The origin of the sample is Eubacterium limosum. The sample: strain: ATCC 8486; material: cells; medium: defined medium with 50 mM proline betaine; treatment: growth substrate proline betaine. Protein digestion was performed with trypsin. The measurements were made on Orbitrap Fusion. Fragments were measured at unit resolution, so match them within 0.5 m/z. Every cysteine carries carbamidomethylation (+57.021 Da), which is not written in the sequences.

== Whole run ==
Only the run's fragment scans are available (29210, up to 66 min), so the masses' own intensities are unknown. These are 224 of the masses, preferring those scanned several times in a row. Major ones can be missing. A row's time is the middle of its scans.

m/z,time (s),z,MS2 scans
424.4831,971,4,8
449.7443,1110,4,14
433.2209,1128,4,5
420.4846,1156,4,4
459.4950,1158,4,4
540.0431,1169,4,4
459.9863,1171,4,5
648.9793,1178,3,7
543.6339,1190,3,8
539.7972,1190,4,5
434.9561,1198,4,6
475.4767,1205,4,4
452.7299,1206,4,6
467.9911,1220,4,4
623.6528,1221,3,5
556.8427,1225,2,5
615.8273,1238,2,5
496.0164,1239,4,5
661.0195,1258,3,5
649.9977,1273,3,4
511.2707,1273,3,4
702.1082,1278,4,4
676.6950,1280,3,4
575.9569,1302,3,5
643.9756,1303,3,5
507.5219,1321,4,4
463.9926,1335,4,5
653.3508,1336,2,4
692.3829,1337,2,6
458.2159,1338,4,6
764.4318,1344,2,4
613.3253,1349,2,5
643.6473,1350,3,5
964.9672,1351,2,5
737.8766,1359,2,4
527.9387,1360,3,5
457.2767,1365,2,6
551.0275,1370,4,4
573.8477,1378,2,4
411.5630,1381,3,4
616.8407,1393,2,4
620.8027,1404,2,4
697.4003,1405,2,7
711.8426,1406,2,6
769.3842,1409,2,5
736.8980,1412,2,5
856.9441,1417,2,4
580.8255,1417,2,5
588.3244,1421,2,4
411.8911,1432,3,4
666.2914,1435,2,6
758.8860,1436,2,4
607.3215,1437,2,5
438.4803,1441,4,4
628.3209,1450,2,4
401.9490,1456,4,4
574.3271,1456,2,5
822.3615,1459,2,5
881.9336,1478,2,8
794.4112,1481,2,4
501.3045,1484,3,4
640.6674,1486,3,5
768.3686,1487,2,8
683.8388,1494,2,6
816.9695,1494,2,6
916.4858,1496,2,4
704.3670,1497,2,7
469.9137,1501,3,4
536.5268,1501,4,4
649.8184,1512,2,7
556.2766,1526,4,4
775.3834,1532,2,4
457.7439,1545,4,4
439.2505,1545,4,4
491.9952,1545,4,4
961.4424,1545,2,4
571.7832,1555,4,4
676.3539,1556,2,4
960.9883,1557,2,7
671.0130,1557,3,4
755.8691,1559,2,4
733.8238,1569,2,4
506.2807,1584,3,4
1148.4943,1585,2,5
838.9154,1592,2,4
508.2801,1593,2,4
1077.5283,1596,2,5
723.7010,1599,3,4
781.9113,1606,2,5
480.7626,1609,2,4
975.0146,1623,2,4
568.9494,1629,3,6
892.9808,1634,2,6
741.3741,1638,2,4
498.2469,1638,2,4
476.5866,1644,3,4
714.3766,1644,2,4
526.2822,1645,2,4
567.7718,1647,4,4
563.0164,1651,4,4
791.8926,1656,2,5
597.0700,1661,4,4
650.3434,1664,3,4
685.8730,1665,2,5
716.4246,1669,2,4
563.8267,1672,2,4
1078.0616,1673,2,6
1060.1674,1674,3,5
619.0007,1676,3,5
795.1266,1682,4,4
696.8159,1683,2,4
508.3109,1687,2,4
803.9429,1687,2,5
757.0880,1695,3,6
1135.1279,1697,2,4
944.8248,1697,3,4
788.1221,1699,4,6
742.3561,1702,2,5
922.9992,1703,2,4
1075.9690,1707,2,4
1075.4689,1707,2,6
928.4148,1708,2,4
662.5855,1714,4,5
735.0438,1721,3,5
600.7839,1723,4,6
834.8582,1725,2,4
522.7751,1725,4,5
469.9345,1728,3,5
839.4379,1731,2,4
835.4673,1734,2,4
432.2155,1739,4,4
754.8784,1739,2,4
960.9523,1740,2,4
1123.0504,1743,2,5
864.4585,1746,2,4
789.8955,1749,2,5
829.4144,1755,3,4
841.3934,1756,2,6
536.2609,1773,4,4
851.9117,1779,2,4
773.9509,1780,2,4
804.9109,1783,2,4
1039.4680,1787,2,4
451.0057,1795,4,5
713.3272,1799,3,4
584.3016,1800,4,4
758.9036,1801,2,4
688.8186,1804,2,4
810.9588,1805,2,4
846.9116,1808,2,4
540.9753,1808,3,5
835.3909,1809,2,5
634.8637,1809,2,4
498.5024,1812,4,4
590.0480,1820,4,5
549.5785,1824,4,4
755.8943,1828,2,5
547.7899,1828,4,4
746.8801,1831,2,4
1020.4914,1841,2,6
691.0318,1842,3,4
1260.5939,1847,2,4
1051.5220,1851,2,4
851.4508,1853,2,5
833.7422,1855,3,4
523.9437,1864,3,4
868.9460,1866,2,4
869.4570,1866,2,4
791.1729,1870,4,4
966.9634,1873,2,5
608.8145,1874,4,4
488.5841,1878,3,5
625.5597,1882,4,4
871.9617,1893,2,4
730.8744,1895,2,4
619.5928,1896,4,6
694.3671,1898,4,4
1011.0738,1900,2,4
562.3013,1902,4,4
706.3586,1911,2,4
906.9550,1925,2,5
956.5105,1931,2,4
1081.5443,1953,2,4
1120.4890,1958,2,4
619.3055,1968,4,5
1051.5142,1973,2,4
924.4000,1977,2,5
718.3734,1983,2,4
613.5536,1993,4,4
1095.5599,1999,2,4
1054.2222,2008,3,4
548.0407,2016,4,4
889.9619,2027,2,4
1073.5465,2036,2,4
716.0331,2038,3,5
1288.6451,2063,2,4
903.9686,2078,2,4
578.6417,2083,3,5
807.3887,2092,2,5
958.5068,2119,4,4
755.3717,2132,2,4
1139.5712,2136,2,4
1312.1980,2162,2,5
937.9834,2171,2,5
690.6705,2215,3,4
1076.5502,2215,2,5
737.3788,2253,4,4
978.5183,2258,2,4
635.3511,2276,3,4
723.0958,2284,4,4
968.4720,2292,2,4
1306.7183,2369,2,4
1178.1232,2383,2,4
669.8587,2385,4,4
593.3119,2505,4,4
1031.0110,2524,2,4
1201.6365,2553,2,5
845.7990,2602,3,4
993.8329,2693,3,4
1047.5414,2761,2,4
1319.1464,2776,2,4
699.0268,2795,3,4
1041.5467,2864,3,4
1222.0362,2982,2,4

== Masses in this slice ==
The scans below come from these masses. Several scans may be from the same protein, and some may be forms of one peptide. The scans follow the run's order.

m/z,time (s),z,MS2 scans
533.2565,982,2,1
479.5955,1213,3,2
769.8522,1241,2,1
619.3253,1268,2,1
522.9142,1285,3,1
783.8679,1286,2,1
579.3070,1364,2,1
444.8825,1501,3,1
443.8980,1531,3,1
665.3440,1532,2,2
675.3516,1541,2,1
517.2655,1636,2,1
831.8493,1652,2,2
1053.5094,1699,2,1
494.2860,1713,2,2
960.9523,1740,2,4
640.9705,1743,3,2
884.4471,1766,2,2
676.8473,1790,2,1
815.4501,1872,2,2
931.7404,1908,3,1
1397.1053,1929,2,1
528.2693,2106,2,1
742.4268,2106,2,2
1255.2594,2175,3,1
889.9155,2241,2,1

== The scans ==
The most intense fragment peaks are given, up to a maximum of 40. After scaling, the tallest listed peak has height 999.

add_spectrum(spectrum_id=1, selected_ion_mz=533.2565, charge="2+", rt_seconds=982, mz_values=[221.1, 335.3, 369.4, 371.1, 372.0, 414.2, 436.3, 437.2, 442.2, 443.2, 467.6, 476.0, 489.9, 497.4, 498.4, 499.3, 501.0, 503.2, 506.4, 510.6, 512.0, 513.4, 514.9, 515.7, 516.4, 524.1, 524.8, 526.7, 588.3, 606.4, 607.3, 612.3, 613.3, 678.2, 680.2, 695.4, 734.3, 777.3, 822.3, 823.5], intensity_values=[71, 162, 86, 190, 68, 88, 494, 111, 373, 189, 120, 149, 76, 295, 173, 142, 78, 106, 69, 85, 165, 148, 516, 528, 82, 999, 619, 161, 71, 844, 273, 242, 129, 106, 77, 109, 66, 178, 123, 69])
Candidate: ESDGAGLTTSK
Estimated confidence: fairly confident, 90%
From: Uncharacterized protein (B2M23_00660, A0AAC9QR19)
Peak identities:
335.3  y3
371.1  b4-H2O
372.0  b4-H2O 13C
436.3  y4
437.2  y4 13C
442.2  b5-H2O
524.1  precursor-H2O^2
588.3  y6-H2O
606.4  y6
607.3  y6 13C
612.3  b7-H2O
613.3  b7-H2O 13C
734.3  y8

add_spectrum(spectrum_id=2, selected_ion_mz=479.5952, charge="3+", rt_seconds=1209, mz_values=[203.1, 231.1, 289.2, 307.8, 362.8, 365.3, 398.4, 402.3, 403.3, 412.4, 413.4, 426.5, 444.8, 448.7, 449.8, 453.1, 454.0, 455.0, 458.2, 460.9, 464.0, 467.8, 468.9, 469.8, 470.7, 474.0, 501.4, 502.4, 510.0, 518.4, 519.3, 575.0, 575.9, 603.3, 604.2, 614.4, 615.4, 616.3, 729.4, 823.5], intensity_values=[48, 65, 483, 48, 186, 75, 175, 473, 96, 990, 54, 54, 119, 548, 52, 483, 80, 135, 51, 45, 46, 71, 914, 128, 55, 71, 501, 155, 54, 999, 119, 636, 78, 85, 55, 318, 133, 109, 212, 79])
Candidate: RHNDSNVLVLGGR
Estimated confidence: confident, 99%
From: Ribose 5-phosphate isomerase B (B2M23_05950, A0AAC9W2G5)
Peak identities:
289.2  y3
307.8  y6^2
362.8  b6^2
402.3  y4
403.3  y4 13C
412.4  b7^2
468.9  b8^2
501.4  y5
502.4  y5 13C
518.4  b9^2
575.0  b10^2
603.3  b11^2
614.4  y6
615.4  y6 13C
823.5  b7

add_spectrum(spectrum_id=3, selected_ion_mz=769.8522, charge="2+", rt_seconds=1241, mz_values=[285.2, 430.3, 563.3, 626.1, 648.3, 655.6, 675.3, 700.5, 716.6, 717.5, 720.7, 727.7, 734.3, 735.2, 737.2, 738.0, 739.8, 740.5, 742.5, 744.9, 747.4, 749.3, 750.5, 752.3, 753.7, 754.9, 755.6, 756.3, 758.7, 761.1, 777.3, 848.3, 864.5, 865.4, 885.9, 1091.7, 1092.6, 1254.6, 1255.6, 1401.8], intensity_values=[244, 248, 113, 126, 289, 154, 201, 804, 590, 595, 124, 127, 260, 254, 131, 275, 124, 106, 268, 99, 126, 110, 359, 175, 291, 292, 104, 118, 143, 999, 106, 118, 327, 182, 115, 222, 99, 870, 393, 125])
Candidate: HFYNLSESNNASR
Estimated confidence: confident, 99%
From: Uncharacterized protein (B2M23_00660, A0AAC9QR19)
Peak identities:
285.2  b2
430.3  b3-H2O or y4-NH3
648.3  y6
675.3  b5
761.1  precursor-H2O^2
777.3  y7
864.5  y8
865.4  y8 13C
1091.7  y10
1254.6  y11
1255.6  y11 13C
1401.8  y12

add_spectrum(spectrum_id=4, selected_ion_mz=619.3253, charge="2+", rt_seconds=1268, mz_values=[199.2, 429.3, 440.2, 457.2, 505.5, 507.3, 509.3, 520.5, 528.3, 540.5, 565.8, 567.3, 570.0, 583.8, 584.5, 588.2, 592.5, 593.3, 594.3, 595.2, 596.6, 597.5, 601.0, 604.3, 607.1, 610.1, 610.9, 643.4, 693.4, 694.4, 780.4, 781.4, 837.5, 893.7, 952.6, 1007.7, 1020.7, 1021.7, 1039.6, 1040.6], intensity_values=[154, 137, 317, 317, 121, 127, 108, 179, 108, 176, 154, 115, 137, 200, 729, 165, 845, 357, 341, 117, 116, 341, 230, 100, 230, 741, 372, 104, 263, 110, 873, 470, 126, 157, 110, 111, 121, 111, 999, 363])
Candidate: VVSDGSYQIAAK
Estimated confidence: confident, 99%
From: Uncharacterized protein (B2M23_00660, A0AAC9QR19)
Peak identities:
199.2  b2
440.2  b5-H2O
520.5  y10^2
570.0  y11^2
610.1  precursor-H2O^2
693.4  y6
694.4  y6 13C
780.4  y7
781.4  y7 13C
837.5  y8
952.6  y9
1020.7  b10
1039.6  y10
1040.6  y10 13C

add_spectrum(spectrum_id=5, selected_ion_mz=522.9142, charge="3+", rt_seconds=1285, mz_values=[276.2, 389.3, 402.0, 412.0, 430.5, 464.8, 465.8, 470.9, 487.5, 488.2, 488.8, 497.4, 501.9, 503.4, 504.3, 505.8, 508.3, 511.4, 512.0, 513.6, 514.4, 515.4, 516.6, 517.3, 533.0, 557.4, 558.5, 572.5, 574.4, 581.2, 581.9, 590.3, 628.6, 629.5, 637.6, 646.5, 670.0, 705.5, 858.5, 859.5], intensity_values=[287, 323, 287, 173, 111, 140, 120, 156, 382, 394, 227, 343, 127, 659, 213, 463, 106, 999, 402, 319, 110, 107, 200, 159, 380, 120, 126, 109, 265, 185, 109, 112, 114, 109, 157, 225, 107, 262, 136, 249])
Candidate: ASHFTYDGNANITR
Estimated confidence: confident, 99%
From: Uncharacterized protein (B2M23_00660, A0AAC9QR19)
Peak identities:
276.2  y2
389.3  y3
412.0  b7^2
497.4  b9^2
503.4  y4
504.3  y4 13C
512.0  y9^2
517.3  precursor-H2O^3
533.0  b10^2
557.4  y5-NH3
574.4  y5
646.5  b12^2

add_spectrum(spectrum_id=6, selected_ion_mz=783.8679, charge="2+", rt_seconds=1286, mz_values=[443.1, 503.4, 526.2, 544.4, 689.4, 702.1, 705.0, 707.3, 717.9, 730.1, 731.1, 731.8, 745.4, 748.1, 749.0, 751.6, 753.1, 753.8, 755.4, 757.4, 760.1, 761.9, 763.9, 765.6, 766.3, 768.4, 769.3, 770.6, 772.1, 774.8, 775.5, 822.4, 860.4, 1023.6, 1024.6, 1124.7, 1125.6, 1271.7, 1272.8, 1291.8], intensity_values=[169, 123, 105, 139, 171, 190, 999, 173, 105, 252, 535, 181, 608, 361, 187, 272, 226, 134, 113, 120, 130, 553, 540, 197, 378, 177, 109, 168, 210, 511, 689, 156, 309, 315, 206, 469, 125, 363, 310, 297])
Candidate: ASHFTYDGNANITR
Estimated confidence: confident, 99%
From: Uncharacterized protein (B2M23_00660, A0AAC9QR19)
Peak identities:
443.1  b4
503.4  y4
526.2  b5-H2O
544.4  b5
689.4  b6-H2O
705.0  y12^2
707.3  b6
745.4  y7
774.8  precursor-H2O^2
822.4  b7
860.4  y8
1023.6  y9
1024.6  y9 13C
1124.7  y10
1125.6  y10 13C
1271.7  y11
1272.8  y11 13C
1291.8  b12

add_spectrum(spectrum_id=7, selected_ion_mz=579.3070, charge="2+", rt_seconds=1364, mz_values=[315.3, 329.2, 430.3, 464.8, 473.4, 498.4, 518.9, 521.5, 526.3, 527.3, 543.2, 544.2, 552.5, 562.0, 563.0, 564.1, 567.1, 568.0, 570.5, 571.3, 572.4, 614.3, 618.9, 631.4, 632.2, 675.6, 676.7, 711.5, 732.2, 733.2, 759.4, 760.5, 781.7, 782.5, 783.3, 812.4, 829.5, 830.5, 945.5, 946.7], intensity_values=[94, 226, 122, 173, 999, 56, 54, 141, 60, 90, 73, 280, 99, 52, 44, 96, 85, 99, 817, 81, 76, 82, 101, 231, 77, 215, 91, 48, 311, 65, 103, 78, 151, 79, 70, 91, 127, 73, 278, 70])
Candidate: VIWQSNTPGR
Estimated confidence: confident, 99%
From: Uncharacterized protein (B2M23_00660, A0AAC9QR19)
Peak identities:
329.2  y3
430.3  y4
473.4  y8^2
526.3  y5-H2O
527.3  b4 or y5-NH3
544.2  y5
570.5  precursor-H2O^2
614.3  b5
631.4  y6
632.2  y6 13C
759.4  y7
812.4  b7-NH3
829.5  b7
830.5  b7 13C
945.5  y8
946.7  y8 13C

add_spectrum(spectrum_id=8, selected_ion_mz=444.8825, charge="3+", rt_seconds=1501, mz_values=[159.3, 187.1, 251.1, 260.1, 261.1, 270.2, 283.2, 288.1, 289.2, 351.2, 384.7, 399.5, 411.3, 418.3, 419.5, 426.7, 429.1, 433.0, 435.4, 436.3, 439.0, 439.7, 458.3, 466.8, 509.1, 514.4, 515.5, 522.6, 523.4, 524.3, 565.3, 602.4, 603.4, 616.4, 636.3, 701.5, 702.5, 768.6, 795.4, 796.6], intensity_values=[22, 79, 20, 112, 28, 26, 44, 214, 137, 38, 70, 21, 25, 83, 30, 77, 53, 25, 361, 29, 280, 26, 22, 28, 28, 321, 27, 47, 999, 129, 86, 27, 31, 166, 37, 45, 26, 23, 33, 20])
Candidate: TWLHTEFEGGR
Estimated confidence: confident, 99%
From: Ribose 5-phosphate isomerase B (B2M23_05950, A0AAC9W2G5)
Peak identities:
260.1  a2
283.2  y5^2
288.1  b2
289.2  y3
384.7  b6^2
418.3  y4
439.0  precursor-H2O^3
466.8  y8^2
523.4  y9^2
565.3  y5
616.4  y10^2
795.4  y7
796.6  y7 13C

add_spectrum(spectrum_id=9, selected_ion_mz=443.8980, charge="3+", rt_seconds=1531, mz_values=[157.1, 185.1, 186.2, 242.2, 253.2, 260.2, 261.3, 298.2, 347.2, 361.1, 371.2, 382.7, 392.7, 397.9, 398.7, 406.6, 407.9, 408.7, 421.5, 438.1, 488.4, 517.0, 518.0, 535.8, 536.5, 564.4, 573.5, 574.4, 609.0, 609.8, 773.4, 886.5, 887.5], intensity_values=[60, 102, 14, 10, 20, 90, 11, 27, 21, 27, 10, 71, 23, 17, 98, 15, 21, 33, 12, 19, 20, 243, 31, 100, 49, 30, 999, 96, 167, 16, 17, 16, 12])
Candidate: LAIGSDHGGFDLK
Estimated confidence: confident, 99%
From: Ribose 5-phosphate isomerase B (B2M23_05950, A0AAC9W2G5)
Peak identities:
157.1  a2
185.1  b2
260.2  y2
298.2  b3
382.7  y11^3
517.0  y10^2
535.8  b11^2
564.4  y11-H2O^2
573.5  y11^2
609.0  y12^2
773.4  y7

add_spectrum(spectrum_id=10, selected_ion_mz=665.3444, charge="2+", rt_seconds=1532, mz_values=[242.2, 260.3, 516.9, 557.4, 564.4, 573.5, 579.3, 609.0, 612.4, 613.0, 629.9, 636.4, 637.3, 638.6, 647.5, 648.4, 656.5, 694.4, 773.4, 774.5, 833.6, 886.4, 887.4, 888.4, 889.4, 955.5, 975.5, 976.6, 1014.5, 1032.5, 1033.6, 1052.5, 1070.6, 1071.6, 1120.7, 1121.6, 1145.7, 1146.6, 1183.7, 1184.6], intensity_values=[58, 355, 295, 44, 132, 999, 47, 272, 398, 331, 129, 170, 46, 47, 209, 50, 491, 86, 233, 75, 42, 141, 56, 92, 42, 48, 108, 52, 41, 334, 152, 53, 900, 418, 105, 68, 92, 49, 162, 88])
The same neutral mass as scan 9, at another charge and at about the same time. The peaks in common include scan 9's y2, y7, y10^2, y11^2 and y12^2.
Candidate: LAIGSDHGGFDLK
Estimated confidence: confident, 99%
From: Ribose 5-phosphate isomerase B (B2M23_05950, A0AAC9W2G5)
Peak identities:
242.2  y2-H2O
260.3  y2
516.9  y10^2
557.4  b6
564.4  y11-H2O^2
573.5  y11^2
579.3  y5
609.0  y12^2
636.4  y6
637.3  y6 13C
656.5  precursor-H2O^2
694.4  b7
773.4  y7
774.5  y7 13C
888.4  y8
889.4  y8 13C
955.5  b10
975.5  y9
976.6  y9 13C
1014.5  y10-H2O
1032.5  y10
1033.6  y10 13C
1052.5  b11-H2O
1070.6  b11
1071.6  b11 13C
1145.7  y11
1146.6  y11 13C
1183.7  b12
1184.6  b12 13C

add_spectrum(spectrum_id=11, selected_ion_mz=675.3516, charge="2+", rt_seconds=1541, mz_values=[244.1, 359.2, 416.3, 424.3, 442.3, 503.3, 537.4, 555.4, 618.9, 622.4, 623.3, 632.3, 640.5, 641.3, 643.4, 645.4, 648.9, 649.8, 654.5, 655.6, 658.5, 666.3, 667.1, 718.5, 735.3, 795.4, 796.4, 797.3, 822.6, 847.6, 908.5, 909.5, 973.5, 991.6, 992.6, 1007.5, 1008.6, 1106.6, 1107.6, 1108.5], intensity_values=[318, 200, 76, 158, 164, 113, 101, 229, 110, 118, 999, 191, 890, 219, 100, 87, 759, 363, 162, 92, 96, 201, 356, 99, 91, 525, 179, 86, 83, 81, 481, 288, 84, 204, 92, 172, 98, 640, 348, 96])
Candidate: ISAAVLYESGDPK
Estimated confidence: confident, 99%
From: Uncharacterized protein (B2M23_00660, A0AAC9QR19)
Peak identities:
244.1  y2 or a3
359.2  y3
416.3  y4
424.3  b5-H2O
442.3  b5
503.3  y5
537.4  b6-H2O
555.4  b6
618.9  y12^2
632.3  y6
666.3  precursor-H2O^2
718.5  b7
795.4  y7
796.4  y7 13C
847.6  b8
908.5  y8
909.5  y8 13C
973.5  b10-H2O
991.6  b10
992.6  b10 13C
1007.5  y9
1008.6  y9 13C
1106.6  b11
1107.6  b11 13C

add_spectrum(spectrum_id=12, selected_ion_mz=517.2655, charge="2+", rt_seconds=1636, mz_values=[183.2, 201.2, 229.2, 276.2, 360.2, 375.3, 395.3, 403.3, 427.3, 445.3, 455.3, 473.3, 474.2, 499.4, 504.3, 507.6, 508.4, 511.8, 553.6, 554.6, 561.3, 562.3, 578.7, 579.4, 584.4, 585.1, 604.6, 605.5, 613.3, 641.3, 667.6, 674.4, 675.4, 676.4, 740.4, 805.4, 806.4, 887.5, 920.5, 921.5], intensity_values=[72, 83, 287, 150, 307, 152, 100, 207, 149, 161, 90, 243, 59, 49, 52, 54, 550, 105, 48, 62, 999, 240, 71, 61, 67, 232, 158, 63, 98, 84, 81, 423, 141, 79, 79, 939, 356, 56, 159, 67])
Candidate: IDMIGDIEK
Estimated confidence: confident, 99%
From: Ribose 5-phosphate isomerase B (B2M23_05950, A0AAC9W2G5)
Peak identities:
201.2  a2
229.2  b2
276.2  y2
360.2  b3
403.3  y7^2
445.3  a4
455.3  b4-H2O
473.3  b4
474.2  b4 13C
504.3  y4
508.4  precursor-H2O^2
561.3  y5
562.3  y5 13C
674.4  y6
675.4  y6 13C
740.4  b7-H2O
805.4  y7
806.4  y7 13C
887.5  b8
920.5  y8
921.5  y8 13C

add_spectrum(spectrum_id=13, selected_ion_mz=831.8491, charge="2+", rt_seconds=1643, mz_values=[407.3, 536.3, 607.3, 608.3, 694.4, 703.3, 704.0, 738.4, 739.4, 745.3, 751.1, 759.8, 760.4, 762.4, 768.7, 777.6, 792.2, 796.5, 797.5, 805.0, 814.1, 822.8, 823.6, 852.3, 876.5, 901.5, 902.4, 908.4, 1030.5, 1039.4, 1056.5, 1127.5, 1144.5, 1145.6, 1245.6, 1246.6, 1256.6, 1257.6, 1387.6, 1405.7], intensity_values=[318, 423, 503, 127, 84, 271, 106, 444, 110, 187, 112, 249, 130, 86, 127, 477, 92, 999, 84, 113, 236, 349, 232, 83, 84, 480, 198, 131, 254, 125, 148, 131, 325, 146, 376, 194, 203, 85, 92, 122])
Candidate: GSLCTNEYMAEMTR
Estimated confidence: confident, 99%
From: Ribose 5-phosphate isomerase B (B2M23_05950, A0AAC9W2G5)
Peak identities:
407.3  y3
536.3  y4
607.3  y5
608.3  y5 13C
703.3  y11^2
738.4  y6
739.4  y6 13C
745.3  b7-NH3
762.4  b7
822.8  precursor-H2O^2
901.5  y7
902.4  y7 13C
908.4  b8-NH3
1030.5  y8
1039.4  b9-NH3
1056.5  b9
1127.5  b10
1144.5  y9
1145.6  y9 13C
1245.6  y10
1246.6  y10 13C
1256.6  b11
1257.6  b11 13C
1387.6  b12
1405.7  y11

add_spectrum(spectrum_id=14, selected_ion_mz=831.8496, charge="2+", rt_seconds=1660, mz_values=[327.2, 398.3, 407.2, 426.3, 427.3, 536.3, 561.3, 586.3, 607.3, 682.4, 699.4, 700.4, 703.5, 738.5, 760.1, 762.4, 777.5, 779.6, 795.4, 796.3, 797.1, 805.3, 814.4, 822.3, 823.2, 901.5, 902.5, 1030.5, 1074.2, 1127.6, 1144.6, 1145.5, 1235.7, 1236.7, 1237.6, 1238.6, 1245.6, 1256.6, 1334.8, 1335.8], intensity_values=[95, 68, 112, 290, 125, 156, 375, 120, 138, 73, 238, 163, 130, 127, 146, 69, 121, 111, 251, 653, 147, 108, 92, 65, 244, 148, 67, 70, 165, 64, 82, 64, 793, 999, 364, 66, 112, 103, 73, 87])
Same precursor as scan 13 and at about the same time. The peaks in common include scan 13's y4, y5, y6, y7, y8, y9, y10 and y11^2.
Candidate: GSLCTNEYMAEMTR
Estimated confidence: confident, 99%
From: Ribose 5-phosphate isomerase B (B2M23_05950, A0AAC9W2G5)
Peak identities:
407.2  y3
536.3  y4
607.3  y5
703.5  y11^2
738.5  y6
760.1  y12^2
762.4  b7
823.2  precursor-H2O^2
901.5  y7
902.5  y7 13C
1030.5  y8
1144.6  y9
1145.5  y9 13C
1245.6  y10
1256.6  b11

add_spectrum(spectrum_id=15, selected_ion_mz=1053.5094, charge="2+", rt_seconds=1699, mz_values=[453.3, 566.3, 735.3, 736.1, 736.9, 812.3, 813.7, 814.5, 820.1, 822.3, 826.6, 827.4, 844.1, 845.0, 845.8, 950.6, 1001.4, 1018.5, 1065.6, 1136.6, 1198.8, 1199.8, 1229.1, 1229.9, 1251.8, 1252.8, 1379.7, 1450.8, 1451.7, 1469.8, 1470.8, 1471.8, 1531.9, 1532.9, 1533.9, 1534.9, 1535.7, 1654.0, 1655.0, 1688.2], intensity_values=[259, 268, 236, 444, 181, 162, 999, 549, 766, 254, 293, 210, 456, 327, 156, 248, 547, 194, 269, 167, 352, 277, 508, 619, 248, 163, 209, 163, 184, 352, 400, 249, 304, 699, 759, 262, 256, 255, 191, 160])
Candidate: VLDITNAQDADGANAAIYDR
Estimated confidence: confident, 99%
From: Uncharacterized protein (B2M23_00660, A0AAC9QR19)
Peak identities:
453.3  y3
566.3  y4
822.3  y7
950.6  y9
1065.6  y10
1136.6  y11
1251.8  y12
1252.8  y12 13C
1379.7  y13
1450.8  y14
1451.7  b15-H2O
1469.8  b15
1470.8  b15 13C
1654.0  b17
1655.0  b17 13C

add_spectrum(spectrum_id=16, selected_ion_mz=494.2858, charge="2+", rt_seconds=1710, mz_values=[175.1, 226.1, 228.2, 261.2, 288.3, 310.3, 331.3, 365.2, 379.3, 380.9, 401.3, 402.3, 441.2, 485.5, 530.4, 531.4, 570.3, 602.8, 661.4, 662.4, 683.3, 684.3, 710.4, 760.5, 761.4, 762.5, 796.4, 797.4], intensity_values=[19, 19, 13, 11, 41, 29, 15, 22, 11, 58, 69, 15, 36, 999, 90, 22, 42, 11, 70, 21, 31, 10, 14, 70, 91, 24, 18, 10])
Candidate: QVVMELLR
Estimated confidence: confident, 99%
From: Ribose 5-phosphate isomerase B (B2M23_05950, A0AAC9W2G5)
Peak identities:
288.3  y2
310.3  b3-NH3
380.9  y6^2
401.3  y3
402.3  y3 13C
441.2  b4-NH3
485.5  precursor-H2O^2
530.4  y4
531.4  y4 13C
570.3  b5-NH3
661.4  y5
662.4  y5 13C
683.3  b6-NH3
684.3  b6-NH3 13C
760.5  y6

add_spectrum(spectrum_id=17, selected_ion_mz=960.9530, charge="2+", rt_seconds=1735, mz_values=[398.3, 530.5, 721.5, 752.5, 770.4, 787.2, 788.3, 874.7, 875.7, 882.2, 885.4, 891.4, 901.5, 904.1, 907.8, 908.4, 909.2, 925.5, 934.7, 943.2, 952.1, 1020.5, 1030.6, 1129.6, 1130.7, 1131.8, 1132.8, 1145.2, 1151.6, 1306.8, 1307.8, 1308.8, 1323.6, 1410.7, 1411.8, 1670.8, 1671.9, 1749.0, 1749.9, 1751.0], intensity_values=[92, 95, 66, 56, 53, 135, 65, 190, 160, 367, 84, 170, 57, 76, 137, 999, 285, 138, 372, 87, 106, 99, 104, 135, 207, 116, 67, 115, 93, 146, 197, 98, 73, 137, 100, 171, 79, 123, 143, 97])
Candidate: IHFLSTAMEGLDDEQSK
Estimated confidence: confident, 99%
From: Transcriptional regulator (B2M23_03025, A0AAC9QRW5)
Peak identities:
398.3  b3
721.5  y6
752.5  b7-H2O
770.4  b7
891.4  y8
901.5  b8
952.1  precursor-H2O^2
1020.5  y9
1030.6  b9
1151.6  y10
1323.6  y12
1410.7  y13
1411.8  y13 13C
1670.8  y15
1671.9  y15 13C

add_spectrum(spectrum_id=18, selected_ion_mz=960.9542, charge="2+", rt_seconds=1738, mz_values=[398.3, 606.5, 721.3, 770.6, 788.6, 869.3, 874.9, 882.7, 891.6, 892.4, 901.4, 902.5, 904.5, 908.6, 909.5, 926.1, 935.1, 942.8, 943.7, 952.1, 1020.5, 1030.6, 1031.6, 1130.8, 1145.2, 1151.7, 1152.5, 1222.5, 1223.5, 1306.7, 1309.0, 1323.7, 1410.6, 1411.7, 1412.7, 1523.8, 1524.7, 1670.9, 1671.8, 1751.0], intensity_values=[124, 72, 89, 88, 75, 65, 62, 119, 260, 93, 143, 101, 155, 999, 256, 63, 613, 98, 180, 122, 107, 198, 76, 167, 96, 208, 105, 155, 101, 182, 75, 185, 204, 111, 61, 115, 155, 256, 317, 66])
The same precursor as scan 17 and at about the same time. Recurring here: that scan's b9, y6, y8, y9, y10, y12, y13 and y15.
Candidate: IHFLSTAMEGLDDEQSK
Estimated confidence: confident, 99%
From: Transcriptional regulator (B2M23_03025, A0AAC9QRW5)
Peak identities:
398.3  b3
606.5  y5
721.3  y6
770.6  b7
891.6  y8
892.4  y8 13C
901.4  b8
902.5  b8 13C
904.5  y16^2
952.1  precursor-H2O^2
1020.5  y9
1030.6  b9
1031.6  b9 13C
1151.7  y10
1152.5  y10 13C
1222.5  y11
1223.5  y11 13C
1306.7  y12-NH3
1323.7  y12
1410.6  y13
1411.7  y13 13C
1523.8  y14
1670.9  y15
1671.8  y15 13C

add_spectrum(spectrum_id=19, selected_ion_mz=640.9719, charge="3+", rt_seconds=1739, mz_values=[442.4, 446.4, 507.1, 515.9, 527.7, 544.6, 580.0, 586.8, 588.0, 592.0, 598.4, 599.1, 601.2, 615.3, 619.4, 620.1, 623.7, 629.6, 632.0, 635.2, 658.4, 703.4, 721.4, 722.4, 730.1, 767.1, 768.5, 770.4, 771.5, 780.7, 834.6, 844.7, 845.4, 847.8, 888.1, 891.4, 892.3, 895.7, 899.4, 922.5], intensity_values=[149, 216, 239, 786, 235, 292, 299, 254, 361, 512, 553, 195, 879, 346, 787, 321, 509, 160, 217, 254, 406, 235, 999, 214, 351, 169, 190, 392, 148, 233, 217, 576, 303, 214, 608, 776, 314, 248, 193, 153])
Same neutral mass as scan 18, in a different charge state and at about the same time. The peaks in common include that scan's b7, y6 and y8.
Candidate: IHFLSTAMEGLDDEQSK
Estimated confidence: confident, 99%
From: Transcriptional regulator (B2M23_03025, A0AAC9QRW5)
Peak identities:
442.4  b8-H2O^2
446.4  y8^2
515.9  b9^2
544.6  b10^2
598.4  b5
601.2  b11^2
635.2  precursor-H2O^3
658.4  b12^2
703.4  y6-H2O
721.4  y6
722.4  y6 13C
770.4  b7
771.5  b7 13C
780.7  b14^2
834.6  y7
844.7  b15^2
888.1  b16^2
891.4  y8
892.3  y8 13C

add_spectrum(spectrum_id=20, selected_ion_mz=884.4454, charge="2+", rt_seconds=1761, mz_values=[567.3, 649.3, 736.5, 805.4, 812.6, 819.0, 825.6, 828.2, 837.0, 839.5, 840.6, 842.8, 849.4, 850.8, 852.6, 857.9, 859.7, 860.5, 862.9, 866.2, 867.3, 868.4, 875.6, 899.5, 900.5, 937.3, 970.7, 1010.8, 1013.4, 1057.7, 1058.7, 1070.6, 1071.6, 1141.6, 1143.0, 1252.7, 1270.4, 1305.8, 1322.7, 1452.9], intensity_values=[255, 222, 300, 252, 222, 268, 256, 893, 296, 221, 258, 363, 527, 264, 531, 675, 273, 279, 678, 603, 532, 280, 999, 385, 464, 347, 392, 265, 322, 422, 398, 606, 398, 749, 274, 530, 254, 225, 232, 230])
Candidate: LPNSGQLSAYGSFNVGR via the M+1 peak
Estimated confidence: fairly confident, 90%
From: Uncharacterized protein (B2M23_00660, A0AAC9QR19)
Peak identities:
736.5  y7
840.6  a9
899.5  y8
970.7  y9
1057.7  y10
1070.6  b11-H2O
1071.6  b11-H2O 13C
1305.8  b13-NH3
1322.7  b13

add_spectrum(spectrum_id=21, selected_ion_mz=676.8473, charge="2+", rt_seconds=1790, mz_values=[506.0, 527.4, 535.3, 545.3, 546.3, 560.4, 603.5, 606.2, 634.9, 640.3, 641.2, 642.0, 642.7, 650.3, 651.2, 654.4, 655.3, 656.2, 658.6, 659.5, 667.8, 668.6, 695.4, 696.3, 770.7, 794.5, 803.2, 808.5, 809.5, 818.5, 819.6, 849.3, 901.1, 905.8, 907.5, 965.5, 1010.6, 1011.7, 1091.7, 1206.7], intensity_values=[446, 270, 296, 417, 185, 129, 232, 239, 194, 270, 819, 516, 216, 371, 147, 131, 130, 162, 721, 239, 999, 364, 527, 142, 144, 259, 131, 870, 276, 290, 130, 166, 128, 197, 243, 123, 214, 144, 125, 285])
Candidate: AASDTVLCFQIK
Estimated confidence: confident, 99%
From: Uncharacterized protein (B2M23_00660, A0AAC9QR19)
Peak identities:
527.4  b6-H2O
535.3  y4
545.3  b6
546.3  b6 13C
641.2  y11^2
667.8  precursor-H2O^2
695.4  y5
696.3  y5 13C
808.5  y6
809.5  y6 13C
818.5  b8
819.6  b8 13C
907.5  y7
965.5  b9
1206.7  b11

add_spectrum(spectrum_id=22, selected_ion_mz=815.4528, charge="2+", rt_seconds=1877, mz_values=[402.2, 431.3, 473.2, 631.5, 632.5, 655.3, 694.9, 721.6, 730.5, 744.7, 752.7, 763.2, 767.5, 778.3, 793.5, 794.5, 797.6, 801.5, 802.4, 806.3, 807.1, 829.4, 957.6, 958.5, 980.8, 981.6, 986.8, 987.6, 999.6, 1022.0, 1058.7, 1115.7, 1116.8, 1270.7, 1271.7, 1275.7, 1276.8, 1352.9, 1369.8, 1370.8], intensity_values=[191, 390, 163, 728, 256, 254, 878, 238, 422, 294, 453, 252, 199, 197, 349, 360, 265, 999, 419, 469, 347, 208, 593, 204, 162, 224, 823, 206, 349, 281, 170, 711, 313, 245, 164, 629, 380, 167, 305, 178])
Candidate: GIAICGTGVGISIAVNK
Estimated confidence: confident, 99%
From: Ribose 5-phosphate isomerase B (B2M23_05950, A0AAC9W2G5)
Peak identities:
431.3  y4
631.5  y6
632.5  y6 13C
655.3  b7-H2O
694.9  y14^2
721.6  y15-H2O^2
730.5  b8 or y15^2
801.5  y8
802.4  y8 13C
806.3  precursor-H2O^2
829.4  b9
957.6  y10
958.5  y10 13C
981.6  b11-H2O
999.6  b11
1058.7  y11
1115.7  y12
1116.8  y12 13C
1270.7  b14
1271.7  b14 13C
1275.7  y13
1276.8  y13 13C
1369.8  b15

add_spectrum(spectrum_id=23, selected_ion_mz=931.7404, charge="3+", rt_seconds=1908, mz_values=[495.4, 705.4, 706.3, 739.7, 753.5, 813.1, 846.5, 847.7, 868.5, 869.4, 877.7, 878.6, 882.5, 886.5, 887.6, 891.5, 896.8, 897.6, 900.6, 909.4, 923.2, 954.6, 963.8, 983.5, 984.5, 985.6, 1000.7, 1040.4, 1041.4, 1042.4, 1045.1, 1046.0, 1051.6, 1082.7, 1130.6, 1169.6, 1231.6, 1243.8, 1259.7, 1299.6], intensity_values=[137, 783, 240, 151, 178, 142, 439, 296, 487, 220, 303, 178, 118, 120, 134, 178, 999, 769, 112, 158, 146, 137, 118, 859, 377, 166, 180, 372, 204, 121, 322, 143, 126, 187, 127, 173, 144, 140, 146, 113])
Candidate: EEGVDYTDMGPETAESVDYPIYGQK
Estimated confidence: fairly confident, 90%
From: Ribose 5-phosphate isomerase B (B2M23_05950, A0AAC9W2G5)
Peak identities:
495.4  y4
705.4  y6
706.3  y6 13C
813.1  b15^2
868.5  y7
869.4  y7 13C
877.7  y16^2
896.8  b17-H2O^2
909.4  b8
954.6  b18-H2O^2
983.5  y8
984.5  y8 13C
1000.7  y18^2
1040.4  b9
1041.4  b9 13C
1045.1  b19^2
1082.7  y9
1169.6  y10
1231.6  b22^2

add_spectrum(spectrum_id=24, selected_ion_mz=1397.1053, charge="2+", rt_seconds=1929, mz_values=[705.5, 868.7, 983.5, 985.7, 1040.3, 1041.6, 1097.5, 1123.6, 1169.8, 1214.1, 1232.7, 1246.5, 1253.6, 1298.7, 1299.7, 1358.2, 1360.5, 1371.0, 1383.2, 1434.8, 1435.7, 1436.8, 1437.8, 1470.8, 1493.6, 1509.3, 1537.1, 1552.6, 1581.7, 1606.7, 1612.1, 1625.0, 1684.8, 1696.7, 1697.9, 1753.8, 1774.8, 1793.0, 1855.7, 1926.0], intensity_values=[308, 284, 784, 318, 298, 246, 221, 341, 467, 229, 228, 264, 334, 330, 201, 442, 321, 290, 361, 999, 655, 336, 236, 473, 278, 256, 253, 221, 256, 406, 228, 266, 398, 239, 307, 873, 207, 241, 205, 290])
Same neutral mass as scan 23, at another charge and at about the same time. Recurring here: scan 23's b9, y6, y7, y8 and y10.
Candidate: EEGVDYTDMGPETAESVDYPIYGQK
Estimated confidence: fairly confident, 90%
From: Ribose 5-phosphate isomerase B (B2M23_05950, A0AAC9W2G5)
Peak identities:
705.5  y6
868.7  y7
983.5  y8
1040.3  b9
1097.5  b10
1169.8  y10
1298.7  y11
1299.7  y11 13C
1470.8  y13
1581.7  y14-H2O
1606.7  b15-H2O
1696.7  y15
1697.9  y15 13C
1753.8  y16
1926.0  b18

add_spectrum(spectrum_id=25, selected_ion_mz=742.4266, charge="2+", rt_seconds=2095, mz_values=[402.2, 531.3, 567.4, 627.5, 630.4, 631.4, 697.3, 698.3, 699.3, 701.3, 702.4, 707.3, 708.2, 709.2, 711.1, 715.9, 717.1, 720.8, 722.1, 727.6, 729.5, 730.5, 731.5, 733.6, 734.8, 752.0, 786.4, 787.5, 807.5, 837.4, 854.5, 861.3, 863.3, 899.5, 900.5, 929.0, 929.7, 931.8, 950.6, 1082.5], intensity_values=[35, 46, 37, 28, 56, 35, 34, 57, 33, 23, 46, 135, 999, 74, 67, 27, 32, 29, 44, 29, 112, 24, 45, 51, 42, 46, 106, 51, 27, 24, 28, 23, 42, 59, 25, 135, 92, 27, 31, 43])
Candidate: ETIQILGVVEGAVR
Estimated confidence: confident, 99%
From: Peptidase S24/S26A/S26B/S26C domain-containing protein (B2M23_18065, A0AAC9QXA7)
Peak identities:
402.2  y4
531.3  y5
567.4  b5-H2O
630.4  y6
698.3  b6
699.3  b6 13C
729.5  y7
730.5  y7 13C
786.4  y8
787.5  y8 13C
837.4  b8-NH3
854.5  b8
899.5  y9
900.5  y9 13C
1082.5  b10

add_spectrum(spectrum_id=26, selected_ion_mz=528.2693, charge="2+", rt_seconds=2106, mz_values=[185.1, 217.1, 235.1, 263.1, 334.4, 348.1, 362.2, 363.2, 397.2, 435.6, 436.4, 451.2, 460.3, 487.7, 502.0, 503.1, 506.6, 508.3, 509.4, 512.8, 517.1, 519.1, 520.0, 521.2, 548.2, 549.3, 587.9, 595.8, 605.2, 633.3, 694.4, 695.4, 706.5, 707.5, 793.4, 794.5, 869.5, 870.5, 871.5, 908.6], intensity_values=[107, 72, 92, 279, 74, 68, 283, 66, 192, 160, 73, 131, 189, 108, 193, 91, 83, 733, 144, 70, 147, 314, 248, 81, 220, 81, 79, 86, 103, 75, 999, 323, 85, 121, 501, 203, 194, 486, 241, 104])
Candidate: FDVWGYLR
Estimated confidence: confident, 99%
From: Uncharacterized protein (B2M23_00660, A0AAC9QR19)
Peak identities:
235.1  a2
263.1  b2
334.4  a3
362.2  b3
363.2  b3 13C
397.2  y6^2
451.2  y3
508.3  y4
509.4  y4 13C
519.1  precursor-H2O^2
548.2  b4
549.3  b4 13C
605.2  b5
694.4  y5
695.4  y5 13C
793.4  y6
794.5  y6 13C

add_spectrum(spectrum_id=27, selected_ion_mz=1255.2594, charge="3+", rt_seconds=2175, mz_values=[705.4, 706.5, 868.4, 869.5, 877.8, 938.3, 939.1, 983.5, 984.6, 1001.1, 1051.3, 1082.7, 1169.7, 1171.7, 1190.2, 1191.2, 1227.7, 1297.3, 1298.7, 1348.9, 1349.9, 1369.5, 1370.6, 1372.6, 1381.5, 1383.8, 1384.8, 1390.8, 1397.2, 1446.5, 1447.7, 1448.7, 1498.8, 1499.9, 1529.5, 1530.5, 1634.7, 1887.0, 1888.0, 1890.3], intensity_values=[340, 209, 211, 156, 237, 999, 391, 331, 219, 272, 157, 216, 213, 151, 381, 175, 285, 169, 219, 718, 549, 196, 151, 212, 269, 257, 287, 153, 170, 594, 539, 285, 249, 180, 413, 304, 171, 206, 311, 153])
Candidate: QVVMELLREEGVDYTDMGPETAESVDYPIYGQK via the M+2 peak
Estimated confidence: fairly confident, 90%
From: Ribose 5-phosphate isomerase B (B2M23_05950, A0AAC9W2G5)
Peak identities:
705.4  y6
868.4  y7
877.8  y16^2
983.5  y8
984.6  y8 13C
1051.3  y19^2
1082.7  y9
1169.7  y10
1190.2  y21^2
1227.7  b10
1297.3  b23^2
1298.7  y11
1383.8  b12
1397.2  y25^2
1498.8  b13
1499.9  b13 13C
1529.5  b27^2
1634.7  b29^2

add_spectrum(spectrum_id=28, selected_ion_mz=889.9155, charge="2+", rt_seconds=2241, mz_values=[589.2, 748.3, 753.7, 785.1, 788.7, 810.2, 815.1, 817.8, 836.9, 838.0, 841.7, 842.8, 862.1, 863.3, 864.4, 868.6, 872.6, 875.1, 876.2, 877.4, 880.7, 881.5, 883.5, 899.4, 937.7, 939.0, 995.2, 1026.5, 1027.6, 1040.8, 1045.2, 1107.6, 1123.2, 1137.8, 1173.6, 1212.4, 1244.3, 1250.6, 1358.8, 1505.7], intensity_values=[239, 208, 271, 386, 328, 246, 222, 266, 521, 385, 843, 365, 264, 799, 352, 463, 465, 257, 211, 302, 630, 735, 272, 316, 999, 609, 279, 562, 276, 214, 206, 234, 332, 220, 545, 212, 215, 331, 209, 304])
Candidate: CIFNAFYDSMGNLVK
Estimated confidence: confident, 99%
From: Uncharacterized protein (B2M23_00660, A0AAC9QR19)
Peak identities:
589.2  b5-NH3
748.3  y7
753.7  y13^2
810.2  y14^2
863.3  y8
864.4  y8 13C
880.7  precursor-H2O^2
899.4  b7-NH3
1026.5  y9
1027.6  y9 13C
1173.6  y10
1358.8  y12
1505.7  y13

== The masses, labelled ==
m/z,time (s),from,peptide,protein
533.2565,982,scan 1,ESDGAGLTTSK,Uncharacterized protein (A0AAC9QR19)
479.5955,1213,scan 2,RHNDSNVLVLGGR,Ribose 5-phosphate isomerase B (A0AAC9W2G5)
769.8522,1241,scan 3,HFYNLSESNNASR,Uncharacterized protein (A0AAC9QR19)
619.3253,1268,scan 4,VVSDGSYQIAAK,Uncharacterized protein (A0AAC9QR19)
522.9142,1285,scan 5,ASHFTYDGNANITR,Uncharacterized protein (A0AAC9QR19)
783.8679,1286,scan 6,ASHFTYDGNANITR,Uncharacterized protein (A0AAC9QR19)
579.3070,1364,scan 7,VIWQSNTPGR,Uncharacterized protein (A0AAC9QR19)
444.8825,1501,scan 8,TWLHTEFEGGR,Ribose 5-phosphate isomerase B (A0AAC9W2G5)
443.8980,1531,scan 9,LAIGSDHGGFDLK,Ribose 5-phosphate isomerase B (A0AAC9W2G5)
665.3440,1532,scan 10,LAIGSDHGGFDLK,Ribose 5-phosphate isomerase B (A0AAC9W2G5)
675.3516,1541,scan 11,ISAAVLYESGDPK,Uncharacterized protein (A0AAC9QR19)
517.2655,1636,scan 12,IDMIGDIEK,Ribose 5-phosphate isomerase B (A0AAC9W2G5)
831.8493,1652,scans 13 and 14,GSLCTNEYMAEMTR,Ribose 5-phosphate isomerase B (A0AAC9W2G5)
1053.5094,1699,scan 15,VLDITNAQDADGANAAIYDR,Uncharacterized protein (A0AAC9QR19)
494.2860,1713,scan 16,QVVMELLR,Ribose 5-phosphate isomerase B (A0AAC9W2G5)
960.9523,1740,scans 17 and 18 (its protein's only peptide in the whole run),IHFLSTAMEGLDDEQSK,Transcriptional regulator (A0AAC9QRW5) (rests on one peptide)
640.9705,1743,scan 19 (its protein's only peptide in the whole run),IHFLSTAMEGLDDEQSK,Transcriptional regulator (A0AAC9QRW5) (rests on one peptide)
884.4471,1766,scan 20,LPNSGQLSAYGSFNVGR via the M+1 peak,Uncharacterized protein (A0AAC9QR19)
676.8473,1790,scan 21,AASDTVLCFQIK,Uncharacterized protein (A0AAC9QR19)
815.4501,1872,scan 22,GIAICGTGVGISIAVNK,Ribose 5-phosphate isomerase B (A0AAC9W2G5)
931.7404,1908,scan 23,EEGVDYTDMGPETAESVDYPIYGQK,Ribose 5-phosphate isomerase B (A0AAC9W2G5)
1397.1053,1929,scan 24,EEGVDYTDMGPETAESVDYPIYGQK,Ribose 5-phosphate isomerase B (A0AAC9W2G5)
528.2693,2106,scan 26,FDVWGYLR,Uncharacterized protein (A0AAC9QR19)
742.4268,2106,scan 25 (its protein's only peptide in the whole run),ETIQILGVVEGAVR,Peptidase S24/S26A/S26B/S26C domain-containing protein (A0AAC9QXA7) (rests on one peptide)
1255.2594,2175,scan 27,QVVMELLREEGVDYTDMGPETAESVDYPIYGQK via the M+2 peak,Ribose 5-phosphate isomerase B (A0AAC9W2G5)
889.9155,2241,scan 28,CIFNAFYDSMGNLVK,Uncharacterized protein (A0AAC9QR19)

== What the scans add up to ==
- Scans 1, 3, 4, 5, 6, 7, 11, 15, 20, 21, 26 and 28: 11 peptides of Uncharacterized protein (B2M23_00660, A0AAC9QR19). These scans cover residues 227-238, 339-355, 561-573, 644-651, 1119-1131, 1212-1225, 1343-1362, 1374-1385, 1726-1750 and 1865-1875 of its 2366 residues.
- Scans 2, 8, 9, 10, 12, 13, 14, 16, 22, 23, 24 and 27: 9 peptides of Ribose 5-phosphate isomerase B (B2M23_05950, A0AAC9W2G5). These scans cover residues 3-48, 61-77, 83-109, 122-132 and 137-145 of its 149 residues.